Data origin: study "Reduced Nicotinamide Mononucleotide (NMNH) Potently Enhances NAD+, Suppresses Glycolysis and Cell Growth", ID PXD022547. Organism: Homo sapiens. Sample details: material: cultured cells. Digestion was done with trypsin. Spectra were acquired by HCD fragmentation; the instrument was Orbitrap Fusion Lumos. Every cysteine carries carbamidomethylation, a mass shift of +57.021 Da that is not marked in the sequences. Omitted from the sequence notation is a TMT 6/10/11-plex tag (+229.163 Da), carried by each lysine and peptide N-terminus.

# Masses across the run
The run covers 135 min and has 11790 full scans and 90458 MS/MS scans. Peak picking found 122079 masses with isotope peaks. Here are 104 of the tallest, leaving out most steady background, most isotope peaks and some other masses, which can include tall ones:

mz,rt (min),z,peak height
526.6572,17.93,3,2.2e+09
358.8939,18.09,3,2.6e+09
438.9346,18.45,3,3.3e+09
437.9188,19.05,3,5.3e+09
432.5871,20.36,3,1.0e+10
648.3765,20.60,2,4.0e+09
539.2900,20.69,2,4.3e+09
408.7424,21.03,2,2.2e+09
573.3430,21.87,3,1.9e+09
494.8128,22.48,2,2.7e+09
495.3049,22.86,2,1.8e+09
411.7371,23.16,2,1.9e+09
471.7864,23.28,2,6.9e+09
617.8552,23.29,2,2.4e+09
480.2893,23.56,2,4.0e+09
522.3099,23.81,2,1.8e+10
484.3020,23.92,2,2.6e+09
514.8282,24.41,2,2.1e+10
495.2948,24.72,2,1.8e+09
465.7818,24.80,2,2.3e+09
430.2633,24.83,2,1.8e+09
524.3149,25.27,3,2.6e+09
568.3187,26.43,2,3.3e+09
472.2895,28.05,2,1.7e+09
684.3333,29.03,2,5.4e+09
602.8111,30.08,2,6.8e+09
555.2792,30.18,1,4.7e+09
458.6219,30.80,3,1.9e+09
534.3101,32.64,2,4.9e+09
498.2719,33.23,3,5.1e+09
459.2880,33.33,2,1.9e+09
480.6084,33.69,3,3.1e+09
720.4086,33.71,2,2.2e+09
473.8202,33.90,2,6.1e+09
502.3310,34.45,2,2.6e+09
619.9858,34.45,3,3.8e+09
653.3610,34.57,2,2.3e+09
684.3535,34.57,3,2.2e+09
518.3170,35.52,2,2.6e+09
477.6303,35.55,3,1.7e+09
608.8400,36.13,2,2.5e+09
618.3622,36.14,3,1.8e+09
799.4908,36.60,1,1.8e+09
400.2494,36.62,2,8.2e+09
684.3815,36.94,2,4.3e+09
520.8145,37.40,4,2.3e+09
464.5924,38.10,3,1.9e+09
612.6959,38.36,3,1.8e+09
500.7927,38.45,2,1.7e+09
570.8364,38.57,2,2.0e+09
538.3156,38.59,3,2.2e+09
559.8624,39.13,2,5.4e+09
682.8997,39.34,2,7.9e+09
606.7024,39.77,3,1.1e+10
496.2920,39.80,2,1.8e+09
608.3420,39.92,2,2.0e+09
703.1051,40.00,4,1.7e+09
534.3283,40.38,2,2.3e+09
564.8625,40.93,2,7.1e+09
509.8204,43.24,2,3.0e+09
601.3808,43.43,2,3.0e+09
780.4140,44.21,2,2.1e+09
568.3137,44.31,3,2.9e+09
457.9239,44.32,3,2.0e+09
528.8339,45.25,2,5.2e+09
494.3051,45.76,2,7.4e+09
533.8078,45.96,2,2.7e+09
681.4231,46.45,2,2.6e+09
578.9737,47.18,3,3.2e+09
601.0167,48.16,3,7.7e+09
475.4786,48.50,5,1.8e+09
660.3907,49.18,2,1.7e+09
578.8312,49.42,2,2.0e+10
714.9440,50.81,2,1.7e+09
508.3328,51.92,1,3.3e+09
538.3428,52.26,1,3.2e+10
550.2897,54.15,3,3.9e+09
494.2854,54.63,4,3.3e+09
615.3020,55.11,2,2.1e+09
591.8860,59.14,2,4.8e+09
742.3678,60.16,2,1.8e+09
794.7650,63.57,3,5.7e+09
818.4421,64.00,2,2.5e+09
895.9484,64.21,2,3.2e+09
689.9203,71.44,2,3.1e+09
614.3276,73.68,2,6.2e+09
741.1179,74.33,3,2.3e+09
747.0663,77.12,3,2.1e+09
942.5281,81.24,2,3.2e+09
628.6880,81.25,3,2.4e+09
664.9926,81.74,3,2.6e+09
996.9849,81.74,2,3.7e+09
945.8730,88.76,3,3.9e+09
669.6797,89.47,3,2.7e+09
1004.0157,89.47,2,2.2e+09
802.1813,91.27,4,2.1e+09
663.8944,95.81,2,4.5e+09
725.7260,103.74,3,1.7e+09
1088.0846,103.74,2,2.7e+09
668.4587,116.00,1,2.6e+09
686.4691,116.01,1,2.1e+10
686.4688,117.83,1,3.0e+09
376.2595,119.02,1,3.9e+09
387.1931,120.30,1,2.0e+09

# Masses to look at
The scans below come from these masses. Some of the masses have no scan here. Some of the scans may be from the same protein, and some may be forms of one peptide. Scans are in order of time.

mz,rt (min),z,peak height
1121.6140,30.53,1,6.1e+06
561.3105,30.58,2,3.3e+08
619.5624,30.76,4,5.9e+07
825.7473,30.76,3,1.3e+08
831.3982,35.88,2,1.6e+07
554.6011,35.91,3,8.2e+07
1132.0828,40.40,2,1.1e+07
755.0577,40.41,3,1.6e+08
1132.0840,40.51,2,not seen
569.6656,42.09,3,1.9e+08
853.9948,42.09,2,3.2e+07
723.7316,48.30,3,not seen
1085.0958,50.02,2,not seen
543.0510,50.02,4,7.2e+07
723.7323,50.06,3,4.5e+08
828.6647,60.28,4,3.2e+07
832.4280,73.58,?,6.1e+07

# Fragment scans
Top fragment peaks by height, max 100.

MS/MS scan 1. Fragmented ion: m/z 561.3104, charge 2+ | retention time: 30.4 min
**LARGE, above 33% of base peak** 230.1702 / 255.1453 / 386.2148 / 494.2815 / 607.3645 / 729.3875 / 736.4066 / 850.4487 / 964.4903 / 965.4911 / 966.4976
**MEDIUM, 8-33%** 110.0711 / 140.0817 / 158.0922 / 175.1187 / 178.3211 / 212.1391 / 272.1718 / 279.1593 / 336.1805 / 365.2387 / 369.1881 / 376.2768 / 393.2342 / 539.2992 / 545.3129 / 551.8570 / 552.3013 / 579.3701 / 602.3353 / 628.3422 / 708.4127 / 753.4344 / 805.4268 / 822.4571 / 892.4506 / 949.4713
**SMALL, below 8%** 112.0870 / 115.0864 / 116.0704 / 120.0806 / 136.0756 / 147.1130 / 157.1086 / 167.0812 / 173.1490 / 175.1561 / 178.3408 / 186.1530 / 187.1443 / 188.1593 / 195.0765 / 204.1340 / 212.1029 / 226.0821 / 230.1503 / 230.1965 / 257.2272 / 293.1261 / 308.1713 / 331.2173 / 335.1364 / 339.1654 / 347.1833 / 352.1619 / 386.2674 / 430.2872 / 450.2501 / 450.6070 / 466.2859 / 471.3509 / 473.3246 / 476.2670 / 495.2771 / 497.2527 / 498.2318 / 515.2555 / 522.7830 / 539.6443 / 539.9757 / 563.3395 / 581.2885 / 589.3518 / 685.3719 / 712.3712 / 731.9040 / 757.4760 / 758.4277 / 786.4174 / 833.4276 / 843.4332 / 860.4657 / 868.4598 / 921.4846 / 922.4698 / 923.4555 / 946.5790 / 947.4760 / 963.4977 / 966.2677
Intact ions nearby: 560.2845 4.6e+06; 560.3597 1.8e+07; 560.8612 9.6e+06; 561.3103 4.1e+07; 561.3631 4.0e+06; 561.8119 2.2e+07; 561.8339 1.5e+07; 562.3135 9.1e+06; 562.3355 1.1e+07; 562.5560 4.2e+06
Match: YTIENPR (confident, 99%)
From: Staphylococcal nuclease domain-containing protein 1 (SND1, Q7KZF4)
Annotation: 112.0870: R-NH3 immonium, 136.0756: Y immonium, 157.1086: y1-H2O, 158.0922: y1-NH3, 175.1187: y1, 212.1029: int(NP), 230.1702: whole tag, 255.1453: y2-NH3, 272.1718: y2, 365.2387: a1, 369.1881: y3-NH3, 386.2148: y3, 393.2342: b1, 466.2859: a2, 476.2670: b2-H2O, 494.2815: b2, 498.2318: y4-NH3, 515.2555: y4, 552.3013: precursor-H2O 2+, 579.3701: a3, 589.3518: b3-H2O, 607.3645: b3, 628.3422: y5, 708.4127: a4, 729.3875: y6, 736.4066: b4, 822.4571: a5, 833.4276: b5-NH3, 850.4487: b5

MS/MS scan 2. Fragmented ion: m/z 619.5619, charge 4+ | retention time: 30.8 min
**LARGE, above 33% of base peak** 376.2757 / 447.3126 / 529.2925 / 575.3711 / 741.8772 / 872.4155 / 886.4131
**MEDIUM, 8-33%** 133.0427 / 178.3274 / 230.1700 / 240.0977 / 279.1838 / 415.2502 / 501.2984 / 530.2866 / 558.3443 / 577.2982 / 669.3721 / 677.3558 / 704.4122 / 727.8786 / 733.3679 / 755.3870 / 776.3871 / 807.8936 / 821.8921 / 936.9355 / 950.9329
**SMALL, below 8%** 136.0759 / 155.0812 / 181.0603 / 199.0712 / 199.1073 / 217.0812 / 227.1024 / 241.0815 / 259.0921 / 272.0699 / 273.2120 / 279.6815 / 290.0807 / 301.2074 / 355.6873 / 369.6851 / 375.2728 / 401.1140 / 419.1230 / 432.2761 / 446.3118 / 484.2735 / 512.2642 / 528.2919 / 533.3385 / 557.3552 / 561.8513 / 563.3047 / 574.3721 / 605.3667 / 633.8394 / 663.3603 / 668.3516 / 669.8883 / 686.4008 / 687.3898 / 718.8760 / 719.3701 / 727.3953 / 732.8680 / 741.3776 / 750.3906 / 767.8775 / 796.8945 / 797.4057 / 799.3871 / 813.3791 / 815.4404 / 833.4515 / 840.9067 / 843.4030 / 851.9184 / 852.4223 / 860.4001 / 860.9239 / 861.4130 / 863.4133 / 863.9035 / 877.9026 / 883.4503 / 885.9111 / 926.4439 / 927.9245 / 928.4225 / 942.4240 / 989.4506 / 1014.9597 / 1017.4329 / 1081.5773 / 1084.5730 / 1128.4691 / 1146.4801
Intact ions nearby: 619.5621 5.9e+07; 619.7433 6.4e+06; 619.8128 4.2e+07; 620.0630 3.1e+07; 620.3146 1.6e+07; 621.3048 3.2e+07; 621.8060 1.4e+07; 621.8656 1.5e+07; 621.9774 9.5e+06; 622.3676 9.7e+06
Match: ANNPEQNRLSECEEQAK (confident, 99%)
From: Staphylococcal nuclease domain-containing protein 1 (SND1, Q7KZF4)
Annotation: 133.0427: C(cam) immonium, 199.0712: int(SE-H2O), 199.1073: int(PE-CO), 217.0812: int(SE), 227.1024: int(PE), 230.1700: whole tag, 241.0815: int(EE-H2O), 259.0921: int(EE), 272.0699: int(EC-H2O), 273.2120: a1, 290.0807: int(EC), 301.2074: b1, 376.2757: y1, 401.1140: int(ECE-H2O), 415.2502: b2, 419.1230: int(ECE), 447.3126: y2, 501.2984: a3, 512.2642: b3-NH3, 529.2925: b3, 558.3443: y3-NH3, 575.3711: y3, 577.2982: b8 2+, 633.8394: b9 2+, 668.3516: b10-H2O 2+, 677.3558: b10 2+, 686.4008: y4-H2O, 687.3898: y4-NH3, 704.4122: y4, 727.3953: a5, 732.8680: b11-H2O 2+, 733.3679: b11-NH3 2+, 741.8772: b11 2+, 755.3870: b5, 796.8945: y11 2+, 813.3791: b12-NH3 2+, 815.4404: y5-H2O, 821.8921: b12 2+, 833.4515: y5, 851.9184: y12-H2O 2+, 852.4223: y12-H2O 2+ isotope, 860.9239: y12 2+, 877.9026: b13-NH3 2+, 883.4503: b6, 886.4131: b13 2+, 942.4240: b14-NH3 2+, 950.9329: b14 2+, 1014.9597: b15 2+

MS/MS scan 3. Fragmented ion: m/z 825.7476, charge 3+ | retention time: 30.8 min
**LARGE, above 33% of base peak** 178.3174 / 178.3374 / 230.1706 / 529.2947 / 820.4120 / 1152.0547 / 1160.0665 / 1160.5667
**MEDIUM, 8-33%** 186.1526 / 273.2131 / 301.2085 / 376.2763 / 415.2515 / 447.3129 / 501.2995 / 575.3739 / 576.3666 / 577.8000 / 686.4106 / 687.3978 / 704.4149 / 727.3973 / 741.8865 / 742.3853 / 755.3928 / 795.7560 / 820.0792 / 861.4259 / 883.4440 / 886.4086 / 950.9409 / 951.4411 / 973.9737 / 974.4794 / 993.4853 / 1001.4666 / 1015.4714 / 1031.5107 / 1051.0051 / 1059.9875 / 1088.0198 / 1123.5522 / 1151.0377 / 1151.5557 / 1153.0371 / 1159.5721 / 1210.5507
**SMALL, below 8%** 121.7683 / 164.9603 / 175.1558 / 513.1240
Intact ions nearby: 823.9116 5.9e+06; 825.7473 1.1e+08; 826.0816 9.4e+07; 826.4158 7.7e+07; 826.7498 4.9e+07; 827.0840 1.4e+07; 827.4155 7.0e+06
The same neutral mass as scan 2, in a different charge state and at about the same time. Recurring here: scan 2's b6, b11 2+, b13 2+, b14 2+, y1, y2, y3 and y4.
Match: ANNPEQNRLSECEEQAK (confident, 99%)
From: Staphylococcal nuclease domain-containing protein 1 (SND1, Q7KZF4)
Annotation: 230.1706: whole tag, 273.2131: a1, 301.2085: b1, 376.2763: y1, 415.2515: b2, 447.3129: y2, 501.2995: a3, 529.2947: b3, 575.3739: y3, 686.4106: y4-H2O, 687.3978: y4-NH3, 704.4149: y4, 727.3973: a5, 741.8865: b11 2+, 742.3853: b11 2+ isotope, 755.3928: b5, 820.0792: precursor-NH3 3+, 883.4440: b6, 886.4086: b13 2+, 950.9409: b14 2+, 951.4411: b14 2+ isotope, 973.9737: y14 2+, 974.4794: y14 2+ isotope, 993.4853: y6, 1088.0198: y16 2+

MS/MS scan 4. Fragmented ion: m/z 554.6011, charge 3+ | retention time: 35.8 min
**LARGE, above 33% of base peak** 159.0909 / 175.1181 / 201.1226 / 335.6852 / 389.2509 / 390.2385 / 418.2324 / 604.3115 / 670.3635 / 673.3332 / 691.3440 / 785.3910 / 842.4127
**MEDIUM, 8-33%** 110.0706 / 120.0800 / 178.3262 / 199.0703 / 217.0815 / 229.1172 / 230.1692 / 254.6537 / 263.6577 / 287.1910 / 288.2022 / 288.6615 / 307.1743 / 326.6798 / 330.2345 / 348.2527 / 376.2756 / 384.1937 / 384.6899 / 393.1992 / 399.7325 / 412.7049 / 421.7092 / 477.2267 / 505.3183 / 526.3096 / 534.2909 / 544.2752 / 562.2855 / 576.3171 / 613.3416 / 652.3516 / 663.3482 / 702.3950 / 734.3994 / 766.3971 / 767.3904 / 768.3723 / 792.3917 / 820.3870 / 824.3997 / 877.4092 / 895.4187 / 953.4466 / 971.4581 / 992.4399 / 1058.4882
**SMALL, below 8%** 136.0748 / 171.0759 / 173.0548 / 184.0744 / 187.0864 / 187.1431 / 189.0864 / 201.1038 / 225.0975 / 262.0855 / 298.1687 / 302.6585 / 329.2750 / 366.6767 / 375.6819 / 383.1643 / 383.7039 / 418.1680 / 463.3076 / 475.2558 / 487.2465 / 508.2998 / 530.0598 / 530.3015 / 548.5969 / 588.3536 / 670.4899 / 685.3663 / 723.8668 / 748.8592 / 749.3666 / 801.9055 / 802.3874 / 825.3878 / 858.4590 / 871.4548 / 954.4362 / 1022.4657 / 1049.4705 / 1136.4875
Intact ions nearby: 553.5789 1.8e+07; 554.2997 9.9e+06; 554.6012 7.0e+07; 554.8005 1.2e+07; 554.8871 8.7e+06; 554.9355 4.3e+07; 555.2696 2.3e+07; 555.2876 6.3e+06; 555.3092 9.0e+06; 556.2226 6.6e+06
Match: GMWSEGN[Deamidated]GSHTIR (confident, 99%)
From: Staphylococcal nuclease domain-containing protein 1 (SND1, Q7KZF4)
Annotation: 110.0706: H immonium, 159.0909: W immonium, 173.0548: int(GN[Deamidated]), 175.1181: y1, 189.0864: int(SE-CO), 199.0703: int(SE-H2O), 217.0815: int(SE), 225.0975: int(SH), 230.1692: whole tag, 254.6537: y4-H2O 2+, 263.6577: y4 2+, 287.1910: b1, 288.2022: y2, 298.1687: y5-H2O 2+, 307.1743: y5 2+, 326.6798: y6-H2O 2+, 335.6852: y6 2+, 383.1643: int(GSHT), 384.1937: y7-H2O 2+, 384.6899: y7-NH3 2+, 389.2509: y3, 390.2385: a2, 393.1992: y7 2+, 412.7049: y8-H2O 2+, 418.2324: b2, 421.7092: y8 2+, 477.2267: y9-H2O 2+, 508.2998: y4-H2O, 526.3096: y4, 548.5969: precursor-H2O 3+, 576.3171: a3, 604.3115: b3, 613.3416: y5, 652.3516: y6-H2O, 663.3482: a4, 670.3635: y6, 673.3332: b4-H2O, 691.3440: b4, 785.3910: y7, 792.3917: a5, 820.3870: b5, 824.3997: y8-H2O, 825.3878: y8-NH3, 842.4127: y8, 877.4092: b6, 953.4466: y9-H2O, 954.4362: y9-NH3, 971.4581: y9, 992.4399: b7, 1058.4882: y10, 1136.4875: b9

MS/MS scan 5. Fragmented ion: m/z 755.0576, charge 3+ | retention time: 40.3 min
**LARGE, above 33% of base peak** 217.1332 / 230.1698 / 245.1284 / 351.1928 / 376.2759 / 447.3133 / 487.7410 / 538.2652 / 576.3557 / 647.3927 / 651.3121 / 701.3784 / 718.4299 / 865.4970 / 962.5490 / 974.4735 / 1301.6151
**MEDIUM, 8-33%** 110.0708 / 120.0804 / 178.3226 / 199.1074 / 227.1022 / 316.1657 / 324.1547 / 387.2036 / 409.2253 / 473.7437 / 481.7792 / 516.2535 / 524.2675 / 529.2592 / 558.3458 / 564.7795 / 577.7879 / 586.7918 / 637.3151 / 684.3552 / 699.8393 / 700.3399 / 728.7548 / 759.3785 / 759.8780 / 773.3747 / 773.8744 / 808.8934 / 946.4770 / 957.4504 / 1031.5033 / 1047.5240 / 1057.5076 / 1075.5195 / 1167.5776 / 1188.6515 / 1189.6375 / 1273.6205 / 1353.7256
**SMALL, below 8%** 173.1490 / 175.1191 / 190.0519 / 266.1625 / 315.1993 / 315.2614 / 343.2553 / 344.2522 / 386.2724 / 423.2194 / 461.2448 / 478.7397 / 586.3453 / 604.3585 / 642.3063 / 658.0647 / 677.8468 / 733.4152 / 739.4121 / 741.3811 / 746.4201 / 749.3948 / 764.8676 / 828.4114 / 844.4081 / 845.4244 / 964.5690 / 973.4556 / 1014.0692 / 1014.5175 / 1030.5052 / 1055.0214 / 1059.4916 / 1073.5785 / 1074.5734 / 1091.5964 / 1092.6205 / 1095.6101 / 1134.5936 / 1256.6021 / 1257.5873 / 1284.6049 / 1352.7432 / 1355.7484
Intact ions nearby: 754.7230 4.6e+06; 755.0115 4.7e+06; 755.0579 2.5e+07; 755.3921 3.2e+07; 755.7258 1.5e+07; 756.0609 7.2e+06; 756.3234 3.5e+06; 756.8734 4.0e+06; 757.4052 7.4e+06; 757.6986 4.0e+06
Match: READGSETPEPFAAEAK (confident, 99%)
From: Staphylococcal nuclease domain-containing protein 1 (SND1, Q7KZF4)
Annotation: 120.0804: F immonium, 199.1074: int(TP), 217.1332: int(PF-CO), 227.1022: int(PE), 230.1698: whole tag, 245.1284: int(PF), 316.1657: int(PFA), 324.1547: int(PEP), 351.1928: b4 2+, 376.2759: y1, 386.2724: b1, 387.2036: int(PFAA), 423.2194: b6 2+, 447.3133: y2, 478.7397: b7-H2O 2+, 481.7792: y7 2+, 487.7410: b7 2+, 529.2592: b8-H2O 2+, 538.2652: b8 2+, 558.3458: y3-H2O, 576.3557: y3, 577.7879: b9-H2O 2+, 586.3453: b3, 586.7918: b9 2+, 642.3063: b10-H2O 2+, 647.3927: y4, 651.3121: b10 2+, 684.3552: b4-NH3, 699.8393: b11 2+, 700.3399: b11 2+ isotope, 701.3784: b4, 718.4299: y5, 773.3747: b12 2+, 773.8744: b12 2+ isotope, 808.8934: b13 2+, 828.4114: b6-NH3, 844.4081: b14 2+, 845.4244: b6, 865.4970: y6, 946.4770: a7, 957.4504: b7-NH3, 962.5490: y7, 974.4735: b7, 1047.5240: a8, 1057.5076: b8-H2O, 1073.5785: y8-H2O, 1074.5734: y8-NH3, 1075.5195: b8, 1091.5964: y8, 1188.6515: y9, 1273.6205: a10, 1301.6151: b10

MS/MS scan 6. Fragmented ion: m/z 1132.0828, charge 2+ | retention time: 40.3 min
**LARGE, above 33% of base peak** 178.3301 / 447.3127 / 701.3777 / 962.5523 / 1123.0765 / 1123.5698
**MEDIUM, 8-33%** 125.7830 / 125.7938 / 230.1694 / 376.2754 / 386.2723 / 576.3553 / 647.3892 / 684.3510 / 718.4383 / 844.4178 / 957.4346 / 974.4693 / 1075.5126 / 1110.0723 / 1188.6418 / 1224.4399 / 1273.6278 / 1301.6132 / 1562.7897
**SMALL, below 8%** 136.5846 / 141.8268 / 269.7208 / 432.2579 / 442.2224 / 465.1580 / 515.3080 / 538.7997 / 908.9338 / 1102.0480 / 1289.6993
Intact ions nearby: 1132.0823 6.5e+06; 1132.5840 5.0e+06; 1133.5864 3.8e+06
The same neutral mass as scan 5, at another charge and at about the same time. Recurring here: that scan's b14 2+, y1, y2, y3, y4, y5, y7 and y9.
Match: READGSETPEPFAAEAK (confident, 99%)
From: Staphylococcal nuclease domain-containing protein 1 (SND1, Q7KZF4)
Annotation: 230.1694: whole tag, 376.2754: y1, 386.2723: b1, 447.3127: y2, 515.3080: b2, 576.3553: y3, 647.3892: y4, 684.3510: b4-NH3, 701.3777: b4, 718.4383: y5, 844.4178: b14 2+, 908.9338: b15 2+, 957.4346: b7-NH3, 962.5523: y7, 974.4693: b7, 1075.5126: b8, 1123.0765: precursor-H2O 2+, 1123.5698: precursor-NH3 2+, 1188.6418: y9, 1273.6278: a10, 1289.6993: y10, 1301.6132: b10, 1562.7897: y13

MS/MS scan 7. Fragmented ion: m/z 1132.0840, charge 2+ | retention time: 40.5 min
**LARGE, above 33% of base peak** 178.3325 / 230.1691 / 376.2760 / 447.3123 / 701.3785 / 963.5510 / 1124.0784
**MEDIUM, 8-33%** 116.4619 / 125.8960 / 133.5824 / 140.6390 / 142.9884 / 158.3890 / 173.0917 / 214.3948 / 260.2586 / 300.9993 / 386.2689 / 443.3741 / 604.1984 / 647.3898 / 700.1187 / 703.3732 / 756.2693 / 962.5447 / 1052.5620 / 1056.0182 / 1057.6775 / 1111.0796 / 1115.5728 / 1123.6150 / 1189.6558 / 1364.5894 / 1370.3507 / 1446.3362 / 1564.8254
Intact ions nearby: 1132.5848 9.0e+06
The same precursor as scan 6 and at about the same time. Recurring here: that scan's b1, b4, y1, y2, y4 and y7.
Match: READGSETPEPFAAEAK (fairly confident, 90%)
From: Staphylococcal nuclease domain-containing protein 1 (SND1, Q7KZF4)
Annotation: 230.1691: whole tag, 376.2760: y1, 386.2689: b1, 447.3123: y2, 647.3898: y4, 701.3785: b4, 962.5447: y7

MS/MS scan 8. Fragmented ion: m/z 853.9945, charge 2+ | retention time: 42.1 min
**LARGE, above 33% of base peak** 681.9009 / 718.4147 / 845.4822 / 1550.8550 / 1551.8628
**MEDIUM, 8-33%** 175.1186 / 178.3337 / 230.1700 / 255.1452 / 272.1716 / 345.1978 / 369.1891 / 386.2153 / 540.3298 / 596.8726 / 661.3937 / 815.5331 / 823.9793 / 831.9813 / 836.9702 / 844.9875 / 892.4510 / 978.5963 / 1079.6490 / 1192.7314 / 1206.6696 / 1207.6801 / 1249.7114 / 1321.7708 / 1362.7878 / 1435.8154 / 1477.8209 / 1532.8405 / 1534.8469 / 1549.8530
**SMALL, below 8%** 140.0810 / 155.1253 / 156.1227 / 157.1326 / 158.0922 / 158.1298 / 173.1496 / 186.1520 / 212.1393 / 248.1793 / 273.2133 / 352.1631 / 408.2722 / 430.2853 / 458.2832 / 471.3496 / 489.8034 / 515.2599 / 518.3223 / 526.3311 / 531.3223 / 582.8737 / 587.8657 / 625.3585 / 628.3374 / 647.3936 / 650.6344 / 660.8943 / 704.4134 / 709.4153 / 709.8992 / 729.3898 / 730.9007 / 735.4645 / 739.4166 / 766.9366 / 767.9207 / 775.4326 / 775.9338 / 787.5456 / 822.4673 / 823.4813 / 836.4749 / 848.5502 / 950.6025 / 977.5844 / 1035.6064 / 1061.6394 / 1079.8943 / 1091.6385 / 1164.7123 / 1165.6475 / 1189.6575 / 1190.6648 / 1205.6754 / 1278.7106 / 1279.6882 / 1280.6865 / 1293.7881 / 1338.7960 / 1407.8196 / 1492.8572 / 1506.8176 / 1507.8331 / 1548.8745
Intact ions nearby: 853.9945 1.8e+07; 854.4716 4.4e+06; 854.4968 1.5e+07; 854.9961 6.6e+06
Against scan 1, the neutral mass is about 585.37 Da heavier. Shared peaks include that scan's y1, y2, y3, y4, y5 and y6. Shifted by that mass: scan 1's b1 to 978.5963 (b4 here), b2 to 1079.6490 (b5 here), b3 to 1192.7314 (b6 here), b4 to 1321.7708 (b7 here), b5 to 1435.8154 (b8 here).
Match: DLKYTIENPR (confident, 99%)
From: Staphylococcal nuclease domain-containing protein 1 (SND1, Q7KZF4)
Annotation: 158.0922: y1-NH3, 175.1186: y1, 230.1700: whole tag, 255.1452: y2-NH3, 272.1716: y2, 345.1978: b1, 369.1891: y3-NH3, 386.2153: y3, 430.2853: a2, 458.2832: b2, 471.3496: int(LK), 515.2599: y4, 531.3223: b5-H2O 2+, 540.3298: b5 2+, 587.8657: b6-H2O 2+, 596.8726: b6 2+, 625.3585: y8 2+, 628.3374: y5, 661.3937: b7 2+, 681.9009: y9 2+, 709.4153: b8-H2O 2+, 709.8992: b8-NH3 2+, 718.4147: b8 2+, 729.3898: y6, 735.4645: int(LKYT), 766.9366: b9 2+, 787.5456: a3, 815.5331: b3, 844.9875: precursor-H2O 2+, 845.4822: precursor-NH3 2+, 892.4510: y7, 950.6025: a4, 978.5963: b4, 1061.6394: b5-H2O, 1079.6490: b5, 1192.7314: b6, 1249.7114: y8, 1293.7881: a7, 1321.7708: b7, 1362.7878: y9, 1407.8196: a8, 1435.8154: b8

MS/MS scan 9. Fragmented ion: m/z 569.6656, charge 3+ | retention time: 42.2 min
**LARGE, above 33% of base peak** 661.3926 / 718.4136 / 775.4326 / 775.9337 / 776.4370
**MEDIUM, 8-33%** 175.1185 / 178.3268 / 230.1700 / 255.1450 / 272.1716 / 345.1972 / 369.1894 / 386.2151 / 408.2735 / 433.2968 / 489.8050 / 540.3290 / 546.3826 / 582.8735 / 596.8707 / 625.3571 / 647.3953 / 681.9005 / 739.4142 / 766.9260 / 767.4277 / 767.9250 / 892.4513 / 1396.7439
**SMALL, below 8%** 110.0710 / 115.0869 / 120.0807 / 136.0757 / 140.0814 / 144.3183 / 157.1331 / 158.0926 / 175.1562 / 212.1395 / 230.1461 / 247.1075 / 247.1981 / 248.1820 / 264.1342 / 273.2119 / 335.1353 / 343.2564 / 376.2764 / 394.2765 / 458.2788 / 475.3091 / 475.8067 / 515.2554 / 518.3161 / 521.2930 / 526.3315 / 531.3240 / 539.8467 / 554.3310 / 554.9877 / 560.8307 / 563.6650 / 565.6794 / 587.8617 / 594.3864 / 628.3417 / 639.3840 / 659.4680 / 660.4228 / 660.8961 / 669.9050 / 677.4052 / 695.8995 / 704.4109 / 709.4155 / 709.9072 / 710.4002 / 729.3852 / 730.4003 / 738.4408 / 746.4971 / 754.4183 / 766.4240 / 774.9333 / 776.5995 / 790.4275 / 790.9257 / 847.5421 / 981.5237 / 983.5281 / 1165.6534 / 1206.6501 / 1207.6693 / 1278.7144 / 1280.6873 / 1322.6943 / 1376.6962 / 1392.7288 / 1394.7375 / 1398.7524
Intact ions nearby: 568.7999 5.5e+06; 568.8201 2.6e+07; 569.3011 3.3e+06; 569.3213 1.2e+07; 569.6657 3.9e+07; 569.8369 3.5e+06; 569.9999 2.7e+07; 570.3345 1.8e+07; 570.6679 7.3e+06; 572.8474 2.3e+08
Same neutral mass as scan 8, at another charge and at about the same time. Recurring here: that scan's y2, y3, y4, y5, y6, y7, y8 2+ and y9 2+.
Match: DLKYTIENPR (confident, 99%)
From: Staphylococcal nuclease domain-containing protein 1 (SND1, Q7KZF4)
Annotation: 136.0757: Y immonium, 158.0926: y1-NH3, 175.1185: y1, 230.1700: whole tag, 255.1450: y2-NH3, 272.1716: y2, 345.1972: b1, 369.1894: y3-NH3, 386.2151: y3, 408.2735: b3 2+, 458.2788: b2, 489.8050: b4 2+, 515.2554: y4, 531.3240: b5-H2O 2+, 540.3290: b5 2+, 563.6650: precursor-H2O 3+, 587.8617: b6-H2O 2+, 596.8707: b6 2+, 625.3571: y8 2+, 628.3417: y5, 661.3926: b7 2+, 681.9005: y9 2+, 709.9072: b8-NH3 2+, 718.4136: b8 2+, 729.3852: y6, 892.4513: y7

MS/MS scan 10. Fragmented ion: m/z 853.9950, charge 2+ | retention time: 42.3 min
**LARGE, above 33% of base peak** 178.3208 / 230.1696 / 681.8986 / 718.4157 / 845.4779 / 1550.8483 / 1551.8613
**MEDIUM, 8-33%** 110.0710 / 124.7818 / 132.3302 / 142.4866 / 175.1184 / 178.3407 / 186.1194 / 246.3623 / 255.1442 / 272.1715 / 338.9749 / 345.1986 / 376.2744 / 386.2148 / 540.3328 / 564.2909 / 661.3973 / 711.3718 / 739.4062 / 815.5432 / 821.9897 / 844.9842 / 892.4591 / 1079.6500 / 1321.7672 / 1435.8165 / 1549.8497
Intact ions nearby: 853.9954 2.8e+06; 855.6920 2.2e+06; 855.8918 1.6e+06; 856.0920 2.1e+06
Same neutral mass as scan 9, at another charge and at about the same time. The peaks in common include that scan's b5 2+, b7 2+, b8 2+, y1, y2, y3, y7 and y9 2+.
Match: DLKYTIENPR (confident, 99%)
From: Staphylococcal nuclease domain-containing protein 1 (SND1, Q7KZF4)
Annotation: 175.1184: y1, 230.1696: whole tag, 255.1442: y2-NH3, 272.1715: y2, 345.1986: b1, 386.2148: y3, 540.3328: b5 2+, 661.3973: b7 2+, 681.8986: y9 2+, 711.3718: y6-H2O, 718.4157: b8 2+, 815.5432: b3, 844.9842: precursor-H2O 2+, 845.4779: precursor-NH3 2+, 892.4591: y7, 1079.6500: b5, 1321.7672: b7, 1435.8165: b8

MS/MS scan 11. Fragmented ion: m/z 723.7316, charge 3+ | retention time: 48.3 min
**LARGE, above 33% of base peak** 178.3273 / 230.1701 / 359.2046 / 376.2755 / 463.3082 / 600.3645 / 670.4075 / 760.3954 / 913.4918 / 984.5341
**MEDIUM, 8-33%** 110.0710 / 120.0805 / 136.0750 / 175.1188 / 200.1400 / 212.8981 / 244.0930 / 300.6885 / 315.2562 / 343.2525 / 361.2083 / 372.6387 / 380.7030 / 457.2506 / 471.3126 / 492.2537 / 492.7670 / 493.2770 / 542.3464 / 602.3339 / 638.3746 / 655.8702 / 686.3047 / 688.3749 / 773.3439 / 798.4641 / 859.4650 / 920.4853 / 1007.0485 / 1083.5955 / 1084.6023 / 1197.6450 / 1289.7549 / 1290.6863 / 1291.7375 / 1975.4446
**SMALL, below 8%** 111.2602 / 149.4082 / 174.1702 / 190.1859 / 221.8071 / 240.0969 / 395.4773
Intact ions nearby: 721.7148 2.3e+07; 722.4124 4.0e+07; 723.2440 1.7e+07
Match: LQAQQDAVNIVCHSK (confident, 99%)
From: 26S proteasome non-ATPase regulatory subunit 4 (PSMD4, P55036)
Annotation: 110.0710: H immonium, 230.1701: whole tag, 244.0930: int(QD), 300.6885: y3 2+, 315.2562: a1, 343.2525: b1, 376.2755: y1, 380.7030: y4 2+, 463.3082: y2, 471.3126: b2, 542.3464: b3, 600.3645: y3, 670.4075: b4, 760.3954: y4, 798.4641: b5, 859.4650: y5, 913.4918: b6, 984.5341: b7, 1083.5955: b8, 1084.6023: b8 isotope, 1197.6450: b9

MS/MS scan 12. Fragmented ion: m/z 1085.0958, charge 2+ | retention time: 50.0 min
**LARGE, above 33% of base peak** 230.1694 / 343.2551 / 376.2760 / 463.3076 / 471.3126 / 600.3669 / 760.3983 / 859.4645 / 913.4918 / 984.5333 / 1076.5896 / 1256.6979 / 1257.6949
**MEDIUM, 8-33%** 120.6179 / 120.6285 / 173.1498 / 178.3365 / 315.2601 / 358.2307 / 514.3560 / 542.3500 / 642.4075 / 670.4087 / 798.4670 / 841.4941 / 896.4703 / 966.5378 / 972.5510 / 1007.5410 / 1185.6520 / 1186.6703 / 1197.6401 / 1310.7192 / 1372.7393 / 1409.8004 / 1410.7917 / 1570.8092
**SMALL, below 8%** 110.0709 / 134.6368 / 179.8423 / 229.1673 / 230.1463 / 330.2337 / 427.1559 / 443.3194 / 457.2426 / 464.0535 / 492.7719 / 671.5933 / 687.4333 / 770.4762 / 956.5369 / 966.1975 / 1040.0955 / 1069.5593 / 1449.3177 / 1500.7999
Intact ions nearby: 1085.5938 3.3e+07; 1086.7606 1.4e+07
The same neutral mass as scan 11, at another charge, but 2 min later. The peaks in common include scan 11's b6, b7, b9, y1, y2, y3, y4 and y5.
Match: LQAQQDAVNIVCHSK (confident, 99%)
From: 26S proteasome non-ATPase regulatory subunit 4 (PSMD4, P55036)
Annotation: 110.0709: H immonium, 230.1694: whole tag, 315.2601: a1, 343.2551: b1, 376.2760: y1, 443.3194: a2, 463.3076: y2, 471.3126: b2, 514.3560: a3, 542.3500: b3, 600.3669: y3, 670.4087: b4, 760.3983: y4, 770.4762: a5, 798.4670: b5, 859.4645: y5, 896.4703: b6-NH3, 913.4918: b6, 956.5369: a7, 972.5510: y6, 984.5333: b7, 1069.5593: y7-NH3, 1076.5896: precursor-NH3 2+, 1185.6520: y8, 1197.6401: b9, 1256.6979: y9, 1257.6949: y9 isotope, 1310.7192: b10, 1409.8004: b11, 1410.7917: b11 isotope

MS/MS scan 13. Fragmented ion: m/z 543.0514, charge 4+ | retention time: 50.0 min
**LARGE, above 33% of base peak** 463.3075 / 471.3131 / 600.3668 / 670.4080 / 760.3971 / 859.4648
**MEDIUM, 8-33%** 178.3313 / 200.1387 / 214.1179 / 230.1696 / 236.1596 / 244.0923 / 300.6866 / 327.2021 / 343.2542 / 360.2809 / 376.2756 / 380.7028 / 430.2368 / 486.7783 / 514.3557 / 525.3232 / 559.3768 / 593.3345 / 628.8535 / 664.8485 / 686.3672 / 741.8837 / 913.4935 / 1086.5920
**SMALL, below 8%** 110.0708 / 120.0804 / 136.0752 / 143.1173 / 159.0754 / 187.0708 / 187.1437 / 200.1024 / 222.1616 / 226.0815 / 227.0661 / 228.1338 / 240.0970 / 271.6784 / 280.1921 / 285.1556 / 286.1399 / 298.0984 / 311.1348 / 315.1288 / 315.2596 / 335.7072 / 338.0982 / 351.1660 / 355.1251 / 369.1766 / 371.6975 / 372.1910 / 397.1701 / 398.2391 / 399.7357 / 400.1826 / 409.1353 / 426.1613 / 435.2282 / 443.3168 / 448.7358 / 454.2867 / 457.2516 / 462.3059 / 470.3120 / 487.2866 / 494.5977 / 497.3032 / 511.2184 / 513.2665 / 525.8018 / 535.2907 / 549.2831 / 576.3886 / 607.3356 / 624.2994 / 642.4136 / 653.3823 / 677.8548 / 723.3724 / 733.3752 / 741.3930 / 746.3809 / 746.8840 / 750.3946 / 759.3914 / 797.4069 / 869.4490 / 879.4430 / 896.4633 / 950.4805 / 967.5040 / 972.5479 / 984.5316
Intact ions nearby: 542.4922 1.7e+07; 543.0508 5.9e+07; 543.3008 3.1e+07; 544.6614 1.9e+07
Same neutral mass as scan 12, at another charge and at about the same time. The peaks in common include scan 12's b6, b7, y1, y2, y3, y4, y5 and y6.
Match: LQAQQDAVNIVCHSK (confident, 99%)
From: 26S proteasome non-ATPase regulatory subunit 4 (PSMD4, P55036)
Annotation: 110.0708: H immonium, 159.0754: int(DA-CO), 187.0708: int(DA), 200.1024: int(QA), 200.1387: int(NI-CO), 214.1179: int(VN), 228.1338: int(NI), 230.1696: whole tag, 244.0923: int(QD), 285.1556: int(AVN), 286.1399: int(DAV), 298.0984: int(CH), 300.6866: y3 2+, 315.1288: int(QDA), 315.2596: a1, 327.2021: int(VNI), 343.2542: b1, 371.6975: y4-H2O 2+, 372.1910: y4-NH3 2+, 376.2756: y1, 380.7028: y4 2+, 398.2391: int(AVNI), 400.1826: int(DAVN), 430.2368: y5 2+, 443.3168: a2, 454.2867: b2-NH3, 463.3075: y2, 471.3131: b2, 486.7783: y6 2+, 514.3557: a3, 525.3232: b3-NH3, 535.2907: y7-NH3 2+, 593.3345: y8 2+, 600.3668: y3, 628.8535: y9 2+, 642.4136: a4, 653.3823: b4-NH3, 670.4080: b4, 677.8548: y10-NH3 2+, 686.3672: y10 2+, 741.3930: y11-H2O 2+, 741.8837: y11-NH3 2+, 750.3946: y11 2+, 760.3971: y4, 859.4648: y5, 896.4633: b6-NH3, 913.4935: b6, 967.5040: b7-NH3, 972.5479: y6, 984.5316: b7, 1086.5920: y7

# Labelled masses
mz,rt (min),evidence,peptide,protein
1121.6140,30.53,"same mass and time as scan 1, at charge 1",YTIENPR,SND1
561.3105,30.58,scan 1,YTIENPR,SND1
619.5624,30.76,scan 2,ANNPEQNRLSECEEQAK,SND1
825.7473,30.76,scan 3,ANNPEQNRLSECEEQAK,SND1
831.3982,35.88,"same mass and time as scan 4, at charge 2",GMWSEGN[Deamidated]GSHTIR,SND1
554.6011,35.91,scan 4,GMWSEGN[Deamidated]GSHTIR,SND1
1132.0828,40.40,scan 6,READGSETPEPFAAEAK,SND1
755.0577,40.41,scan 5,READGSETPEPFAAEAK,SND1
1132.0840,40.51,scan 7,READGSETPEPFAAEAK,SND1
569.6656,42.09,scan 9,DLKYTIENPR,SND1
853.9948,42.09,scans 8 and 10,DLKYTIENPR,SND1
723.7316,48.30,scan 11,LQAQQDAVNIVCHSK,PSMD4
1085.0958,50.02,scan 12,LQAQQDAVNIVCHSK,PSMD4
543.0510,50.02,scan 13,LQAQQDAVNIVCHSK,PSMD4
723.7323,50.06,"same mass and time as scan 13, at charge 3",LQAQQDAVNIVCHSK,PSMD4
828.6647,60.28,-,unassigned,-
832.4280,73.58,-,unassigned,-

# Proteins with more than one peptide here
- Scans 1, 2, 3, 4, 5, 6, 7, 8, 9 and 10: 5 peptides of Staphylococcal nuclease domain-containing protein 1 (SND1, Q7KZF4). These scans cover residues 141-157, 162-184 and 233-249 of its 910 residues.